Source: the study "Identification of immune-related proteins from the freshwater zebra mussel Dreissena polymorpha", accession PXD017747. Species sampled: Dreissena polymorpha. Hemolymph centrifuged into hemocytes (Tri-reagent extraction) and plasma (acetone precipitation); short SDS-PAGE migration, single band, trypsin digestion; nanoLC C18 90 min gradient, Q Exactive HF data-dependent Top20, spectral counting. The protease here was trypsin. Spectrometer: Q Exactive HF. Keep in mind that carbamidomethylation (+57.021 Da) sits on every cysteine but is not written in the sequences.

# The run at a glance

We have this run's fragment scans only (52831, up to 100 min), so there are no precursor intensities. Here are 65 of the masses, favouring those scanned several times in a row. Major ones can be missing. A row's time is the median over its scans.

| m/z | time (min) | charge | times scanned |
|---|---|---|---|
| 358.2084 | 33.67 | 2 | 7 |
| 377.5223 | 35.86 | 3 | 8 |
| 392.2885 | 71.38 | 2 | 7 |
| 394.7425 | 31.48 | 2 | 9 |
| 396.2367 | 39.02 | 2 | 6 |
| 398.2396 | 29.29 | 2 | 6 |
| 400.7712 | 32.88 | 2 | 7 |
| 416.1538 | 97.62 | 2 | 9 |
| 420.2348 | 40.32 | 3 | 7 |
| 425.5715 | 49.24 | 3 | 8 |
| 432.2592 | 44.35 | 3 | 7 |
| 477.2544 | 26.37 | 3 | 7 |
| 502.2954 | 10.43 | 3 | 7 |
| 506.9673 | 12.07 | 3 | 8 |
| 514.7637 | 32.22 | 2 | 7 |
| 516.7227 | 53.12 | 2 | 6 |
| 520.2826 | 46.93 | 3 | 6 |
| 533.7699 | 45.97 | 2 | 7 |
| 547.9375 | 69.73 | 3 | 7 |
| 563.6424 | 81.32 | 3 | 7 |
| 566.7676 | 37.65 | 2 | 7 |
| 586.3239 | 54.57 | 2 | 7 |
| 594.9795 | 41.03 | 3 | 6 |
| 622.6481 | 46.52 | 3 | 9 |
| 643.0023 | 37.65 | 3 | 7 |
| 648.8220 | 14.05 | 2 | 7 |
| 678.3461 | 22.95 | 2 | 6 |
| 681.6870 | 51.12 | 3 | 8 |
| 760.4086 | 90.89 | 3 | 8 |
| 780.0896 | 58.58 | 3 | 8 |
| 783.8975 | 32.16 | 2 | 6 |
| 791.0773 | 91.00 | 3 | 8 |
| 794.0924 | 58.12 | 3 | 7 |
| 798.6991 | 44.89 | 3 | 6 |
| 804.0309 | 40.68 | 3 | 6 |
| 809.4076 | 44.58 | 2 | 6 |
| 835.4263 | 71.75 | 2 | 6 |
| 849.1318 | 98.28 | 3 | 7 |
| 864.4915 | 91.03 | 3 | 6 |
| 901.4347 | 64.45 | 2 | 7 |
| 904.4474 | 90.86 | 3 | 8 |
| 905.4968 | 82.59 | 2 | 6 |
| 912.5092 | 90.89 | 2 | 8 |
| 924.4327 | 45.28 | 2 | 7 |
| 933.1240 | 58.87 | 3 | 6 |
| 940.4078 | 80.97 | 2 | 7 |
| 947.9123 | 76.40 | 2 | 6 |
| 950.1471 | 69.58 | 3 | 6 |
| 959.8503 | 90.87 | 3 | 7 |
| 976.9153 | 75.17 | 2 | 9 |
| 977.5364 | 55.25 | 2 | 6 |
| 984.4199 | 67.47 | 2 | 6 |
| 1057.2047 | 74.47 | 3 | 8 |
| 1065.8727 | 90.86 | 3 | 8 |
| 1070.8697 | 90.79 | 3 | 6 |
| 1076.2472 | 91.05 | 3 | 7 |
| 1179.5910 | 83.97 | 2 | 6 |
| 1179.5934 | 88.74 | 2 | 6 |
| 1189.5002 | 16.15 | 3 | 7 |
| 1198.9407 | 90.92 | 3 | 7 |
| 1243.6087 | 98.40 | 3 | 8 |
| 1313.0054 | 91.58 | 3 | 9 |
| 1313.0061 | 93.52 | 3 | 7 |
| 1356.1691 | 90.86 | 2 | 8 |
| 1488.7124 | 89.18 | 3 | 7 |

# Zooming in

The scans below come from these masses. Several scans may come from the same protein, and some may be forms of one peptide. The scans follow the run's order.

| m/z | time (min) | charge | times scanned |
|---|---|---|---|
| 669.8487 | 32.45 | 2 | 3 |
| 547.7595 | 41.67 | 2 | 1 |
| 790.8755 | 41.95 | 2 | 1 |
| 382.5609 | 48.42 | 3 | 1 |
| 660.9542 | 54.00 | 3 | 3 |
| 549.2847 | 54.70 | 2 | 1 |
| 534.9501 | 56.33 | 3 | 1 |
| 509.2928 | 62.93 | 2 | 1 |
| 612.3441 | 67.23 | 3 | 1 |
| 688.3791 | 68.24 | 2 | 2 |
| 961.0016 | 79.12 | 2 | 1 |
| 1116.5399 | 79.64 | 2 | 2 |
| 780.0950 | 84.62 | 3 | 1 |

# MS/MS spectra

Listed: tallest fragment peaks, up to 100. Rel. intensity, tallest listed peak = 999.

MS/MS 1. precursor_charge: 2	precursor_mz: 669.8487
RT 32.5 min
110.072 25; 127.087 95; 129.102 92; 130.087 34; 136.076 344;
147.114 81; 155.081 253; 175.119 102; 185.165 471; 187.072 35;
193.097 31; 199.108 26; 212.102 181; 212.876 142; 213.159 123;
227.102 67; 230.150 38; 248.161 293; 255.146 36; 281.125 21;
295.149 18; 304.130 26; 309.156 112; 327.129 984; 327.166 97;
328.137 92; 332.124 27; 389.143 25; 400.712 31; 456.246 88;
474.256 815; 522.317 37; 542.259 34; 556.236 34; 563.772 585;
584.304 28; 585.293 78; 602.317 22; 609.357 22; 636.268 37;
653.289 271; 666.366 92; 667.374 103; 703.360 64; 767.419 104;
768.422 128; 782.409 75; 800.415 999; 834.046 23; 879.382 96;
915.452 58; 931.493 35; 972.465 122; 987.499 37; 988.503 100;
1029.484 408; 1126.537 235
Labelled peaks: 147.114 is y1; 248.161 is y2; 474.256 is y4; 602.317 is y5; 703.360 is y6; 800.415 is y7; 400.712 is y7++; 915.452 is y8; 972.465 is y9; 1029.484 is y10; 1126.537 is y11; 563.772 is y11++; 213.159 is b2; 129.102 is y1-H2O; 130.087 is y1-NH3; 230.150 is y2-H2O; 456.246 is y4-H2O; 584.304 is y5-H2O; 585.293 is y5-NH3; 782.409 is y7-H2O; 185.165 is a2; 127.087 is internal PG-CO; 155.081 is internal PG; 199.108 is internal PT; 212.102 is internal PGG; 227.102 is internal PE; 309.156 is internal PTQ-H2O; 327.129 is internal PGGD; 327.166 is internal PTQ
Top hit: VLPGGDPTQPETK
Reliability: very high
Protein: Elongation factor EFG domain-containing protein (DPMN_107684, A0A9D4QL98)

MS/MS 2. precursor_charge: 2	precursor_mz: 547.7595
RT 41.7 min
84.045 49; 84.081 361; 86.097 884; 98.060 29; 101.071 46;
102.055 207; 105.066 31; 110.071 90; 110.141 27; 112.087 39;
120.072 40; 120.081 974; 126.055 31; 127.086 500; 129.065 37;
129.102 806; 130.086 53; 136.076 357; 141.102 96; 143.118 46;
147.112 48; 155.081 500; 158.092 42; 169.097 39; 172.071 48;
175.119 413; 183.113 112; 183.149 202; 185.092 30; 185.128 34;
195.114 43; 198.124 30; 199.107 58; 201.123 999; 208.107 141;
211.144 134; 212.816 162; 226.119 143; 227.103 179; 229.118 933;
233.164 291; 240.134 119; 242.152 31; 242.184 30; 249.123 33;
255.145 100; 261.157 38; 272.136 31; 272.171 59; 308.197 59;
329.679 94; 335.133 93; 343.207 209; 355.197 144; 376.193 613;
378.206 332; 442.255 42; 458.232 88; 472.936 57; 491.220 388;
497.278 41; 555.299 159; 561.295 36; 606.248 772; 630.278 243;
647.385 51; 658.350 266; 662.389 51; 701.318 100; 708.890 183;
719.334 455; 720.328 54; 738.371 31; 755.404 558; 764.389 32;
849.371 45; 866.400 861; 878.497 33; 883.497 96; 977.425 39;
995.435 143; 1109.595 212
Labelled peaks: 175.119 is y1; 491.220 is y4; 606.248 is y5; 866.400 is y7; 995.435 is y8; 229.118 is b2; 158.092 is y1-NH3; 272.136 is y2-NH3; 849.371 is y7-NH3; 977.425 is y8-H2O; 701.318 is b6-H2O; 201.123 is a2; 84.045 is immonium E-H2O; 86.097 is immonium L/I; 102.055 is immonium E; 112.087 is immonium R-NH3; 120.081 is immonium F
Top hit: VEFIDDSNR
Reliability: very high
Protein: Small ribosomal subunit protein eS28 (DPMN_082089, A0A9D3Y9P8)
Probable second peptide in the scan: GPAPPLPEKPPSVAER (3+, m/z 547.97): 155.081 is b2; 226.119 is b3; 561.295 is y5; 658.350 is y6; 755.404 is y7; 883.497 is y8; 1109.595 is y10

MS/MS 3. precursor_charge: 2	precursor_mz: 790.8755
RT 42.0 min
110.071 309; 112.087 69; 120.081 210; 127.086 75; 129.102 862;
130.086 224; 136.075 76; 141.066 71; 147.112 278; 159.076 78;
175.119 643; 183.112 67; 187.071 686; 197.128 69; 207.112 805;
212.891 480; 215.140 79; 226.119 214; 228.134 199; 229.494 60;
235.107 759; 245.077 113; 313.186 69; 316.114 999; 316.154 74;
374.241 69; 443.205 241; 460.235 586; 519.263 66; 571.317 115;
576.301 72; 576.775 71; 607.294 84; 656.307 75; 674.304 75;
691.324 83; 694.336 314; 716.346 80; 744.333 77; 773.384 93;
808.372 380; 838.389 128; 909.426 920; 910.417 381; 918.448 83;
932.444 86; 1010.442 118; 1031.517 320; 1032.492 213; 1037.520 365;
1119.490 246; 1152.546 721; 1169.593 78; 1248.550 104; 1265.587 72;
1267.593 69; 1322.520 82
Labelled peaks: 175.119 is y1; 460.235 is y4; 607.294 is y5; 694.336 is y6; 808.372 is y7; 909.426 is y8; 1037.520 is y9; 519.263 is y9++; 1152.546 is y10; 576.775 is y10++; 187.071 is b2; 316.114 is b3; 443.205 is y4-NH3; 159.076 is a2; 207.112 is internal SF-CO; 235.107 is internal SF; 245.077 is internal DE; 112.087 is immonium R-NH3; 120.081 is immonium F
Top hit: ADEIDKTNSFPGMR
Reliability: very high
Protein: Uncharacterized protein (DPMN_024711, A0A9D4LRV9)

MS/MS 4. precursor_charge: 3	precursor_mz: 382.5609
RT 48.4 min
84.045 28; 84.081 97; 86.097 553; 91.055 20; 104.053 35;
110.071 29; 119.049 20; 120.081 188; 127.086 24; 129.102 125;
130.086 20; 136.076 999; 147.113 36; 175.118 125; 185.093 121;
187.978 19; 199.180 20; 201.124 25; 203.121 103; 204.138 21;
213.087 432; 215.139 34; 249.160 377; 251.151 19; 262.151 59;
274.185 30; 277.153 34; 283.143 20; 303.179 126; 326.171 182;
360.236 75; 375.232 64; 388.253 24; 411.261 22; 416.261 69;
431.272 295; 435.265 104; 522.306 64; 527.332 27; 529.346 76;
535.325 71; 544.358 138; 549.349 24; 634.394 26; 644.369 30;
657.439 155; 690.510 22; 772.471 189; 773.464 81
Labelled peaks: 147.113 is y1; 360.236 is y3; 431.272 is y4; 544.358 is y5; 657.439 is y6; 772.471 is y7; 435.265 is y8++; 277.153 is b2; 129.102 is y1-H2O; 130.086 is y1-NH3; 527.332 is y5-NH3; 249.160 is a2; 185.093 is internal PD-CO; 213.087 is internal PD; 326.171 is internal LPD; 84.081 is immonium K-NH3; 86.097 is immonium L/I; 136.076 is immonium Y
Top hit: YLPDLIAGRK
Reliability: very high
Protein: Uncharacterized protein (DPMN_024711, A0A9D4LRV9)

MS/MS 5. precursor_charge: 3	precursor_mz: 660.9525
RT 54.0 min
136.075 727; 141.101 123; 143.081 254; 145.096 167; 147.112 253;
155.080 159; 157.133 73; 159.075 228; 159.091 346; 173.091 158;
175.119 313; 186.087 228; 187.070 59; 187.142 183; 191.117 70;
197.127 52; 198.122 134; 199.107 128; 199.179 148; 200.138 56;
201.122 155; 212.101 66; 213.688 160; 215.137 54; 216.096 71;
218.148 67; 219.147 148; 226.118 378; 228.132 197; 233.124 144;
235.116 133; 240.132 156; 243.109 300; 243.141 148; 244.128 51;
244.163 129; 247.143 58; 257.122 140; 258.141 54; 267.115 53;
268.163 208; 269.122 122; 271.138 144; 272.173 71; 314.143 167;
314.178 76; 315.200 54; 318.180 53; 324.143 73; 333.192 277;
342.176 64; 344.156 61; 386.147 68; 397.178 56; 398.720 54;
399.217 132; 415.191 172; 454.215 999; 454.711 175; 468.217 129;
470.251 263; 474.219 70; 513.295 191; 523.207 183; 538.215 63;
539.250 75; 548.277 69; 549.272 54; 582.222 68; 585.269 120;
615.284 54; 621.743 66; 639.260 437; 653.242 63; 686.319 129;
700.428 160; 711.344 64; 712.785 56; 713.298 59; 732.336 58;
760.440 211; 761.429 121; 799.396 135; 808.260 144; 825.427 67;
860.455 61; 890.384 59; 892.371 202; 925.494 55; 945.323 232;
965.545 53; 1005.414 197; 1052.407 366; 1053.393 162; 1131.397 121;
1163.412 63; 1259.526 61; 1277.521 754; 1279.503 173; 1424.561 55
Labelled peaks: 147.112 is y1; 333.192 is y2; 470.251 is y3; 585.269 is y4; 732.336 is y5; 892.371 is y6; 1052.407 is y7; 1277.521 is y9; 639.260 is y9++; 1424.561 is y10; 712.785 is y10++; 143.081 is b2; 244.128 is b3; 582.222 is y8-NH3++; 1259.526 is y9-H2O; 226.118 is b3-H2O; 468.217 is b6-H2O; 539.250 is b7-H2O; 686.319 is b8-H2O; 216.096 is internal TGG; 243.109 is internal GGQ; 257.122 is internal GQA; 314.143 is internal GGQA; 344.156 is internal TGGQ; 386.147 is internal PQC; 159.091 is immonium W
Top hit: AATGGQAFPQCCFDHWK
Reliability: very high
Protein: Elongation factor EFG domain-containing protein (DPMN_107684, A0A9D4QL98)

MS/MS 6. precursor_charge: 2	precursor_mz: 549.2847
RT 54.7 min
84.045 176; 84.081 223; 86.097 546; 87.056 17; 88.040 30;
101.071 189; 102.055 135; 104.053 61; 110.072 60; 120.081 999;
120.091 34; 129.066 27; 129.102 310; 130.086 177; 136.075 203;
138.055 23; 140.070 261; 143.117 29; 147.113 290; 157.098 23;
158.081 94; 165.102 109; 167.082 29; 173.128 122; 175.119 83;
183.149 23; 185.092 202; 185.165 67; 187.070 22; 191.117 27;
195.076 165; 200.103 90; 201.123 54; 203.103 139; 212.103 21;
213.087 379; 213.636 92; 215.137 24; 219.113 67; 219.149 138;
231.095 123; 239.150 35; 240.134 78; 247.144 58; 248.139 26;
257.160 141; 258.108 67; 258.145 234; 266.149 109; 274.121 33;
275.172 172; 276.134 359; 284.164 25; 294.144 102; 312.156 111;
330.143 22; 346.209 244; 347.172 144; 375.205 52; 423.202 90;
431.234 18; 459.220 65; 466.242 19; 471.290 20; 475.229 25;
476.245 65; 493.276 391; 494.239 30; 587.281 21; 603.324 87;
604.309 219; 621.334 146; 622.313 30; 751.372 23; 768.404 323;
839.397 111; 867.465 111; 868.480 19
Labelled peaks: 147.113 is y1; 275.172 is y2; 346.209 is y3; 493.276 is y4; 247.144 is y4++; 621.334 is y5; 768.404 is y6; 867.465 is y7; 231.095 is b2; 129.102 is y1-H2O; 130.086 is y1-NH3; 257.160 is y2-H2O; 258.145 is y2-NH3; 476.245 is y4-NH3; 604.309 is y5-NH3; 751.372 is y6-NH3; 213.087 is b2-H2O; 312.156 is b3-H2O; 459.220 is b4-H2O; 587.281 is b5-H2O; 102.055 is a1; 203.103 is a2; 173.128 is internal TV-CO; 191.117 is internal FA-CO; 200.103 is internal AQ; 201.123 is internal TV; 219.113 is internal FA; 248.139 is internal FQ-CO; 276.134 is internal FQ; 347.172 is internal QFA; 375.205 is internal VFQ; 423.202 is internal FQF; 475.229 is internal QFAQ; 494.239 is internal FQFA; 84.045 is immonium E-H2O; 84.081 is immonium K-NH3; 101.071 is immonium Q; 120.081 is immonium F
Top hit: ETVFQFAQK
Reliability: very high
Protein: Uncharacterized protein (DPMN_024711, A0A9D4LRV9)

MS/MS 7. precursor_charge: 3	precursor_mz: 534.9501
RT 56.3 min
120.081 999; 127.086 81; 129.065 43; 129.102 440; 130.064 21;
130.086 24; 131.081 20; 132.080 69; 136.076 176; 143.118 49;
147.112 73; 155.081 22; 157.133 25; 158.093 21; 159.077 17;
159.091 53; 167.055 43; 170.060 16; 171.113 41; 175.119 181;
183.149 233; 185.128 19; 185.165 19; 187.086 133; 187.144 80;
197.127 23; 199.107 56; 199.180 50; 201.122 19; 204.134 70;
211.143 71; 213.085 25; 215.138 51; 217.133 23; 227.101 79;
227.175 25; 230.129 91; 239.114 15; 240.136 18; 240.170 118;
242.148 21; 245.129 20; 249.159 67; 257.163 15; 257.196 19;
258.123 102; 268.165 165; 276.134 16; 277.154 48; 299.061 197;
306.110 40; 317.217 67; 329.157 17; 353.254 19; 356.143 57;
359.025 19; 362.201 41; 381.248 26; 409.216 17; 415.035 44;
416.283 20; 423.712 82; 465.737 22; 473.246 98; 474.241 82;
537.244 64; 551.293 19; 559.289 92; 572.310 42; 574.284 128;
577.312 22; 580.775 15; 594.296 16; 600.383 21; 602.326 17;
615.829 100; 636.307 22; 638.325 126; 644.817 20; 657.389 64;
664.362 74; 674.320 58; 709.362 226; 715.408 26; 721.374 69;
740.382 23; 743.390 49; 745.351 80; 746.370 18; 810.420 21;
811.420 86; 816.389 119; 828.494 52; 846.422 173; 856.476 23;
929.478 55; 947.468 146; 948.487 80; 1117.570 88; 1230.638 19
Labelled peaks: 175.119 is y1; 551.293 is y4; 638.325 is y5; 709.362 is y6; 846.422 is y7; 423.712 is y7++; 947.468 is y8; 474.241 is y8++; 1117.570 is y10; 559.289 is y10++; 1230.638 is y11; 615.829 is y11++; 664.362 is y12++; 129.065 is b2; 276.134 is b3; 158.093 is y1-NH3; 257.163 is y2-NH3; 258.123 is b3-H2O; 268.165 is internal PLG; 381.248 is internal PLGL; 409.216 is internal GLTH; 120.081 is immonium F; 136.076 is immonium Y
Top hit: GAFPLGLTHASNYVR
Reliability: very high
Protein: Ubiquinone biosynthesis monooxygenase COQ6, mitochondrial (DPMN_095415, A0A9D4L7U5)

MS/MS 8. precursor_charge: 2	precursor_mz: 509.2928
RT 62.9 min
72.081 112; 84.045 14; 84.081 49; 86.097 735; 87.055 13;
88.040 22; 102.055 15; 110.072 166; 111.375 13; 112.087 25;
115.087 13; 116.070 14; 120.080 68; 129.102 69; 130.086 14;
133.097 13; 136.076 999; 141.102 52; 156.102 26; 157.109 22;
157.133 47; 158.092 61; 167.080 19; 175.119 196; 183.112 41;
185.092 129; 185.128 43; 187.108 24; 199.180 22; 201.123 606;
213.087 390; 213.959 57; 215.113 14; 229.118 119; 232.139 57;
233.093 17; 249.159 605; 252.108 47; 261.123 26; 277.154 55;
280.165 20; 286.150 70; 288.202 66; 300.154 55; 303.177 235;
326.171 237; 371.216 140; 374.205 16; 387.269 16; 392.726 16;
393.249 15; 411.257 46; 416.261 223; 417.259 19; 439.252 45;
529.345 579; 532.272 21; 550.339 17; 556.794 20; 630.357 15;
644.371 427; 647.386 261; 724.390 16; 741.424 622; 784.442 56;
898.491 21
Relative to scan 4, the neutral mass is about 128.09 Da lighter. The peaks in common include that scan's b2. Shifted by that mass: that scan's y3 to 232.139 (y2 here), y4 to 303.177 (y3 here), y5 to 416.261 (y4 here), y6 to 529.345 (y5 here), y7 to 644.371 (y6 here).
Labelled peaks: 175.119 is y1; 232.139 is y2; 303.177 is y3; 416.261 is y4; 529.345 is y5; 644.371 is y6; 741.424 is y7; 371.216 is y7++; 277.154 is b2; 374.205 is b3; 157.109 is y1-H2O; 158.092 is y1-NH3; 215.113 is y2-NH3; 286.150 is y3-NH3; 249.159 is a2; 157.133 is internal IA-CO; 185.092 is internal PD-CO; 185.128 is internal IA; 201.123 is internal DL-CO; 213.087 is internal PD; 229.118 is internal DL; 326.171 is internal LPD; 439.252 is internal LPDL; 86.097 is immonium L/I; 88.040 is immonium D; 112.087 is immonium R-NH3; 136.076 is immonium Y
Top hit: YLPDLIAGR
Reliability: high
Protein: Uncharacterized protein (DPMN_024711, A0A9D4LRV9)

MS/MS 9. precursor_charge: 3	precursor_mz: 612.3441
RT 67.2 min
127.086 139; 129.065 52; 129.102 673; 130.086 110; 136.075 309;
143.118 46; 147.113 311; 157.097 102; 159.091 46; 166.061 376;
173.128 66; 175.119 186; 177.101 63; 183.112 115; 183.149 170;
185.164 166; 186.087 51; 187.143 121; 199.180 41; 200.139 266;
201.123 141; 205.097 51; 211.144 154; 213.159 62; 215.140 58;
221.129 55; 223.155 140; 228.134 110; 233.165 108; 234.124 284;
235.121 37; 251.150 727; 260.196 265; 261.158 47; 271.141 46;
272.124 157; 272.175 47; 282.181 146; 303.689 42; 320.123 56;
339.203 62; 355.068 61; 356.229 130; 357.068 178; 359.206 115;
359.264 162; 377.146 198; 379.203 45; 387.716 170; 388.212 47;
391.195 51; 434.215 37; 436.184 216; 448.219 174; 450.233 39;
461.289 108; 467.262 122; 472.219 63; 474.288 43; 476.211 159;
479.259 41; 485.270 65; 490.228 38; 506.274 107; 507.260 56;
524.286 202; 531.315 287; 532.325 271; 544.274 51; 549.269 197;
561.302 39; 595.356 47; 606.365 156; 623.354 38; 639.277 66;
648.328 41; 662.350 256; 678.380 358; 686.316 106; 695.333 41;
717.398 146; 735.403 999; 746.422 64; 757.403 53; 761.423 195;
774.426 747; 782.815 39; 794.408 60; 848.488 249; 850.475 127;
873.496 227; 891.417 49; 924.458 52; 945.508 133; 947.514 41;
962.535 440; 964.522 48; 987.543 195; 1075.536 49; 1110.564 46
Labelled peaks: 147.113 is y1; 260.196 is y2; 359.264 is y3; 474.288 is y4; 531.315 is y5; 678.380 is y6; 735.403 is y7; 848.488 is y8; 962.535 is y9; 251.150 is b2; 461.289 is b4; 532.325 is b5; 717.398 is b7; 359.206 is b7++; 774.426 is b8; 387.716 is b8++; 873.496 is b9; 987.543 is b10; 129.102 is y1-H2O; 130.086 is y1-NH3; 945.508 is y9-NH3; 757.403 is b8-NH3; 379.203 is b8-NH3++; 485.270 is b10-H2O++; 223.155 is a2; 157.097 is internal GV; 177.101 is internal GF-CO; 183.149 is internal PL-CO; 185.164 is internal VI-CO; 186.087 is internal GQ; 200.139 is internal NL-CO; 205.097 is internal GF; 211.144 is internal PL; 213.159 is internal VI; 228.134 is internal NL; 271.141 is internal GVN; 272.124 is internal GDV; 282.181 is internal PLA; 320.123 is internal FGD; 339.203 is internal PLAG; 377.146 is internal GFGD; 467.262 is internal PLAGQ; 524.286 is internal PLAGQG
Top hit: IHPLAGQGVNLGFGDVIK
Reliability: very high
Protein: Ubiquinone biosynthesis monooxygenase COQ6, mitochondrial (DPMN_095415, A0A9D4L7U5)
Probable second peptide in the scan: GAKVEYQDALVLLCEK (3+, m/z 612.66): 129.065 is b2; 356.229 is b4; 436.184 is y3; 549.269 is y4; 662.350 is y5; 761.423 is y6; 891.417 is b8; 1075.536 is b10

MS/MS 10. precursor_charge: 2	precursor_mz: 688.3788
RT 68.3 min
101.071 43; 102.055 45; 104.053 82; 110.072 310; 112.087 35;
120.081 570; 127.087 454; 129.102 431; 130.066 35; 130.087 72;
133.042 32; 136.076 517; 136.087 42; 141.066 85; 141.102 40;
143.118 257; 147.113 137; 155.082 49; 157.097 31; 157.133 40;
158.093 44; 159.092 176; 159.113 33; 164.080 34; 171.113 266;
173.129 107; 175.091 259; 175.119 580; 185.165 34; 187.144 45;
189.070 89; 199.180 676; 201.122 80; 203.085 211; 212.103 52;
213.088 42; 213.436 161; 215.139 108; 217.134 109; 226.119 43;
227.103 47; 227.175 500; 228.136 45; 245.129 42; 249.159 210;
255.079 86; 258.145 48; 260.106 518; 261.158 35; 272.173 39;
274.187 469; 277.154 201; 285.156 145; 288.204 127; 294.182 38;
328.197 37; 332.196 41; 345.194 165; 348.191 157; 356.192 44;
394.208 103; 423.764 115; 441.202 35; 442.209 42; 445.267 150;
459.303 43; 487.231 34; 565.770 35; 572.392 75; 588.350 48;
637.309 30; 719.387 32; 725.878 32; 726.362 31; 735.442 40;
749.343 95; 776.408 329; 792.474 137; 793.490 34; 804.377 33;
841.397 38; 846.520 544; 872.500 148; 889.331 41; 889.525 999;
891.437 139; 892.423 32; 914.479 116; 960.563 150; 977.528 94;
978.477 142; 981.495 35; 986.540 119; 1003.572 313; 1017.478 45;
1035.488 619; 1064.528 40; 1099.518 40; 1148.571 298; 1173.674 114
Labelled peaks: 175.119 is y1; 274.187 is y2; 588.350 is y5; 719.387 is y6; 776.408 is y7; 891.437 is y8; 1035.488 is y10; 1148.571 is y11; 227.175 is b2; 158.093 is y1-NH3; 1017.478 is y10-H2O; 199.180 is a2; 258.145 is internal IGS; 104.053 is immonium M; 112.087 is immonium R-NH3
Top hit: LLIGSDGMNSLVR as its M+1 isotope
Reliability: very high
Protein: Ubiquinone biosynthesis monooxygenase COQ6, mitochondrial (DPMN_095415, A0A9D4L7U5)

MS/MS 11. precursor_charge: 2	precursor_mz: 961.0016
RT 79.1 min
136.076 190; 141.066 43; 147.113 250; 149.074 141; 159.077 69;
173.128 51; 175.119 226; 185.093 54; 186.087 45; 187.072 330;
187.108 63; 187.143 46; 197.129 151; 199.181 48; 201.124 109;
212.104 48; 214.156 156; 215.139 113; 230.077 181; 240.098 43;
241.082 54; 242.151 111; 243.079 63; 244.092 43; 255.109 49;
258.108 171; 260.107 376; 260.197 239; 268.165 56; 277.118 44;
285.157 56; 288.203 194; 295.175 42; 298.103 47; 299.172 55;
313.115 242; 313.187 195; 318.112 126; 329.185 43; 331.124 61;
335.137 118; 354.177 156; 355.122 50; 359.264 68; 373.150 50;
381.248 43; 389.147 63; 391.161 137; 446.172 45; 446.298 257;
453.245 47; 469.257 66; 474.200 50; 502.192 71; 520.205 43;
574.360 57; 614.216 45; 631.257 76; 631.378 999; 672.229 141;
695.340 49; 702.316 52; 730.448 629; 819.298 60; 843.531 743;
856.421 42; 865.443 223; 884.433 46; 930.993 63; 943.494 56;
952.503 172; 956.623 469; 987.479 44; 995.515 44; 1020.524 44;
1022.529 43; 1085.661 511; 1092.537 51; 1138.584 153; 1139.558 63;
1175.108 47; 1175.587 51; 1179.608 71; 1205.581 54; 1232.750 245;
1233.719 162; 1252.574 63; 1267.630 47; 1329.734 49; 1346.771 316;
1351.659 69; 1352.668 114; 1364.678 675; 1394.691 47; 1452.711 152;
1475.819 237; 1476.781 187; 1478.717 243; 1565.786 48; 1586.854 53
Labelled peaks: 147.113 is y1; 260.197 is y2; 359.264 is y3; 446.298 is y4; 574.360 is y5; 631.378 is y6; 730.448 is y7; 843.531 is y8; 956.623 is y9; 1085.661 is y10; 1346.771 is y12; 1475.819 is y13; 187.072 is b2; 318.112 is b3; 446.172 is b4; 1329.734 is y12-NH3; 1586.854 is y14-NH3; 672.229 is b6-NH3; 819.298 is b7-NH3; 159.077 is a2; 186.087 is internal GQ; 187.108 is internal SV; 240.098 is internal QE-H2O; 244.092 is internal EN; 258.108 is internal QE; 260.107 is internal MQ; 277.118 is internal FE; 285.157 is internal VGQ; 373.150 is internal ENF-H2O; 389.147 is internal EMQ; 391.161 is internal ENF; 520.205 is internal ENFE
Top hit: GEMQENFEIIVGQSVLK
Reliability: high
Protein: Elongation factor EFG domain-containing protein (DPMN_107684, A0A9D4QL98)

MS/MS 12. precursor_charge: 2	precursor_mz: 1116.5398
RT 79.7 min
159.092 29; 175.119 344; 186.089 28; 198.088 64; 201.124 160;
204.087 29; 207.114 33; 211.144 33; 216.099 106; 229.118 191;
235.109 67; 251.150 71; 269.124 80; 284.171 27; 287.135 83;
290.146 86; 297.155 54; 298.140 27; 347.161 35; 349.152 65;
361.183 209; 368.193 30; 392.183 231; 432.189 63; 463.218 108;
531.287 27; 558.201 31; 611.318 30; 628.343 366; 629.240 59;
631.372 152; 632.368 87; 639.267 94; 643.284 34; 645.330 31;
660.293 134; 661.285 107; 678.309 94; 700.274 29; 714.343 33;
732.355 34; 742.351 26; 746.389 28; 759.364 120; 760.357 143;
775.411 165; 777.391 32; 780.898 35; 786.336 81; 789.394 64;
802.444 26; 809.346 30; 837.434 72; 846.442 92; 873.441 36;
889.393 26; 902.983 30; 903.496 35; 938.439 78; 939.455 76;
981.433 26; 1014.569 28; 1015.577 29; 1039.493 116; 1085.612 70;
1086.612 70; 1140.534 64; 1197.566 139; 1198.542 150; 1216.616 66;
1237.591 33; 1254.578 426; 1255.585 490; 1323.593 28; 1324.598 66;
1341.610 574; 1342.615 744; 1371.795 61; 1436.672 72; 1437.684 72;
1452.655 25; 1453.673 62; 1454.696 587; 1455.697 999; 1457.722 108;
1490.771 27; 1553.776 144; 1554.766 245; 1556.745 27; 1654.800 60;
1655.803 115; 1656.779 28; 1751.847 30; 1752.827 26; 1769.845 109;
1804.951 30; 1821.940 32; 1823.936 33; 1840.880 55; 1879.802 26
Labelled peaks: none
Top hit: not identified

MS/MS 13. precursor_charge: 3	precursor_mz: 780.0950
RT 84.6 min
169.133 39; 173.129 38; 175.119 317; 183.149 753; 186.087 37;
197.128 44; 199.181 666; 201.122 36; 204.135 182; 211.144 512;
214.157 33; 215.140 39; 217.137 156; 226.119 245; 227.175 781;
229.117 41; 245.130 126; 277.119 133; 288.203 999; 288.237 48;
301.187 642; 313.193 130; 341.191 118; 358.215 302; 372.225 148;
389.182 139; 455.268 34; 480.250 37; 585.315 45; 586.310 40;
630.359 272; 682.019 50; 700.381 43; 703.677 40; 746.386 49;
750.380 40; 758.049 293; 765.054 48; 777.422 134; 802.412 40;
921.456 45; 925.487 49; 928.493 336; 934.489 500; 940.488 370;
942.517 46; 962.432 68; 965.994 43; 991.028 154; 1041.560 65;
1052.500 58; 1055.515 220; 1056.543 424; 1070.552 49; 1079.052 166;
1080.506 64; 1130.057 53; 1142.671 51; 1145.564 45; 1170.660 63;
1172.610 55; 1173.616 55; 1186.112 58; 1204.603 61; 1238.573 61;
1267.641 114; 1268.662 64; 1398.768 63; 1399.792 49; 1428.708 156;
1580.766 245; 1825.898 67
Labelled peaks: 175.119 is y1; 288.203 is y2; 630.359 is y6; 777.422 is y7; 940.488 is y8; 1055.515 is y9; 1428.708 is y12; 934.489 is y16++; 991.028 is y17++; 1056.543 is y18++; 227.175 is b2; 358.215 is b3; 1170.660 is b10; 1398.768 is b12; 925.487 is y16-H2O++; 199.181 is a2; 1142.671 is a10; 169.133 is internal VP-CO; 183.149 is internal LP-CO; 197.128 is internal VP; 201.122 is internal ID-CO; 211.144 is internal LP; 217.137 is internal LM-CO; 229.117 is internal ID; 245.130 is internal LM; 341.191 is internal PSR; 455.268 is internal LMLP
Top hit: LLMLPSRVPYIDYFGLGDLR
Reliability: very high
Protein: NADH dehydrogenase [ubiquinone] iron-sulfur protein 5 (DPMN_092186, A0A9D4R0R0)

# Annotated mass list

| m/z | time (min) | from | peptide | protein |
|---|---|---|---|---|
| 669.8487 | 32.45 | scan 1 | VLPGGDPTQPETK | Elongation factor EFG domain-containing protein (A0A9D4QL98) |
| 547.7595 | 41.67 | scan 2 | VEFIDDSNR | Small ribosomal subunit protein eS28 (A0A9D3Y9P8) |
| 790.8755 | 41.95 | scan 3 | ADEIDKTNSFPGMR | Uncharacterized protein (A0A9D4LRV9) |
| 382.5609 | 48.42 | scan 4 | YLPDLIAGRK | Uncharacterized protein (A0A9D4LRV9) |
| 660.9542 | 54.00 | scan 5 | AATGGQAFPQCCFDHWK | Elongation factor EFG domain-containing protein (A0A9D4QL98) |
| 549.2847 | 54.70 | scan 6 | ETVFQFAQK | Uncharacterized protein (A0A9D4LRV9) |
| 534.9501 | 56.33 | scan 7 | GAFPLGLTHASNYVR | Ubiquinone biosynthesis monooxygenase COQ6, mitochondrial (A0A9D4L7U5) |
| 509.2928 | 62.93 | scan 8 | YLPDLIAGR | Uncharacterized protein (A0A9D4LRV9) |
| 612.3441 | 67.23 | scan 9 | IHPLAGQGVNLGFGDVIK | Ubiquinone biosynthesis monooxygenase COQ6, mitochondrial (A0A9D4L7U5) |
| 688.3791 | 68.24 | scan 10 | LLIGSDGMNSLVR as its M+1 isotope | Ubiquinone biosynthesis monooxygenase COQ6, mitochondrial (A0A9D4L7U5) |
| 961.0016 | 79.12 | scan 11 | GEMQENFEIIVGQSVLK | Elongation factor EFG domain-containing protein (A0A9D4QL98) |
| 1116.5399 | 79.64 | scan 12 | unknown | - |
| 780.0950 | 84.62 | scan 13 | LLMLPSRVPYIDYFGLGDLR | NADH dehydrogenase [ubiquinone] iron-sulfur protein 5 (A0A9D4R0R0) |

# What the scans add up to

- Scans 1, 5 and 11: 3 peptides of Elongation factor EFG domain-containing protein (DPMN_107684, A0A9D4QL98). These scans cover residues 36-52 and 69-98 of its 126 residues.
- Scans 3, 4, 6 and 8: 4 peptides of Uncharacterized protein (DPMN_024711, A0A9D4LRV9). These scans cover residues 495-503, 509-522 and 593-602 of its 764 residues.
- Scans 7, 9 and 10: 3 peptides of Ubiquinone biosynthesis monooxygenase COQ6, mitochondrial (DPMN_095415, A0A9D4L7U5). These scans cover residues 205-217, 345-359 and 372-389 of its 470 residues.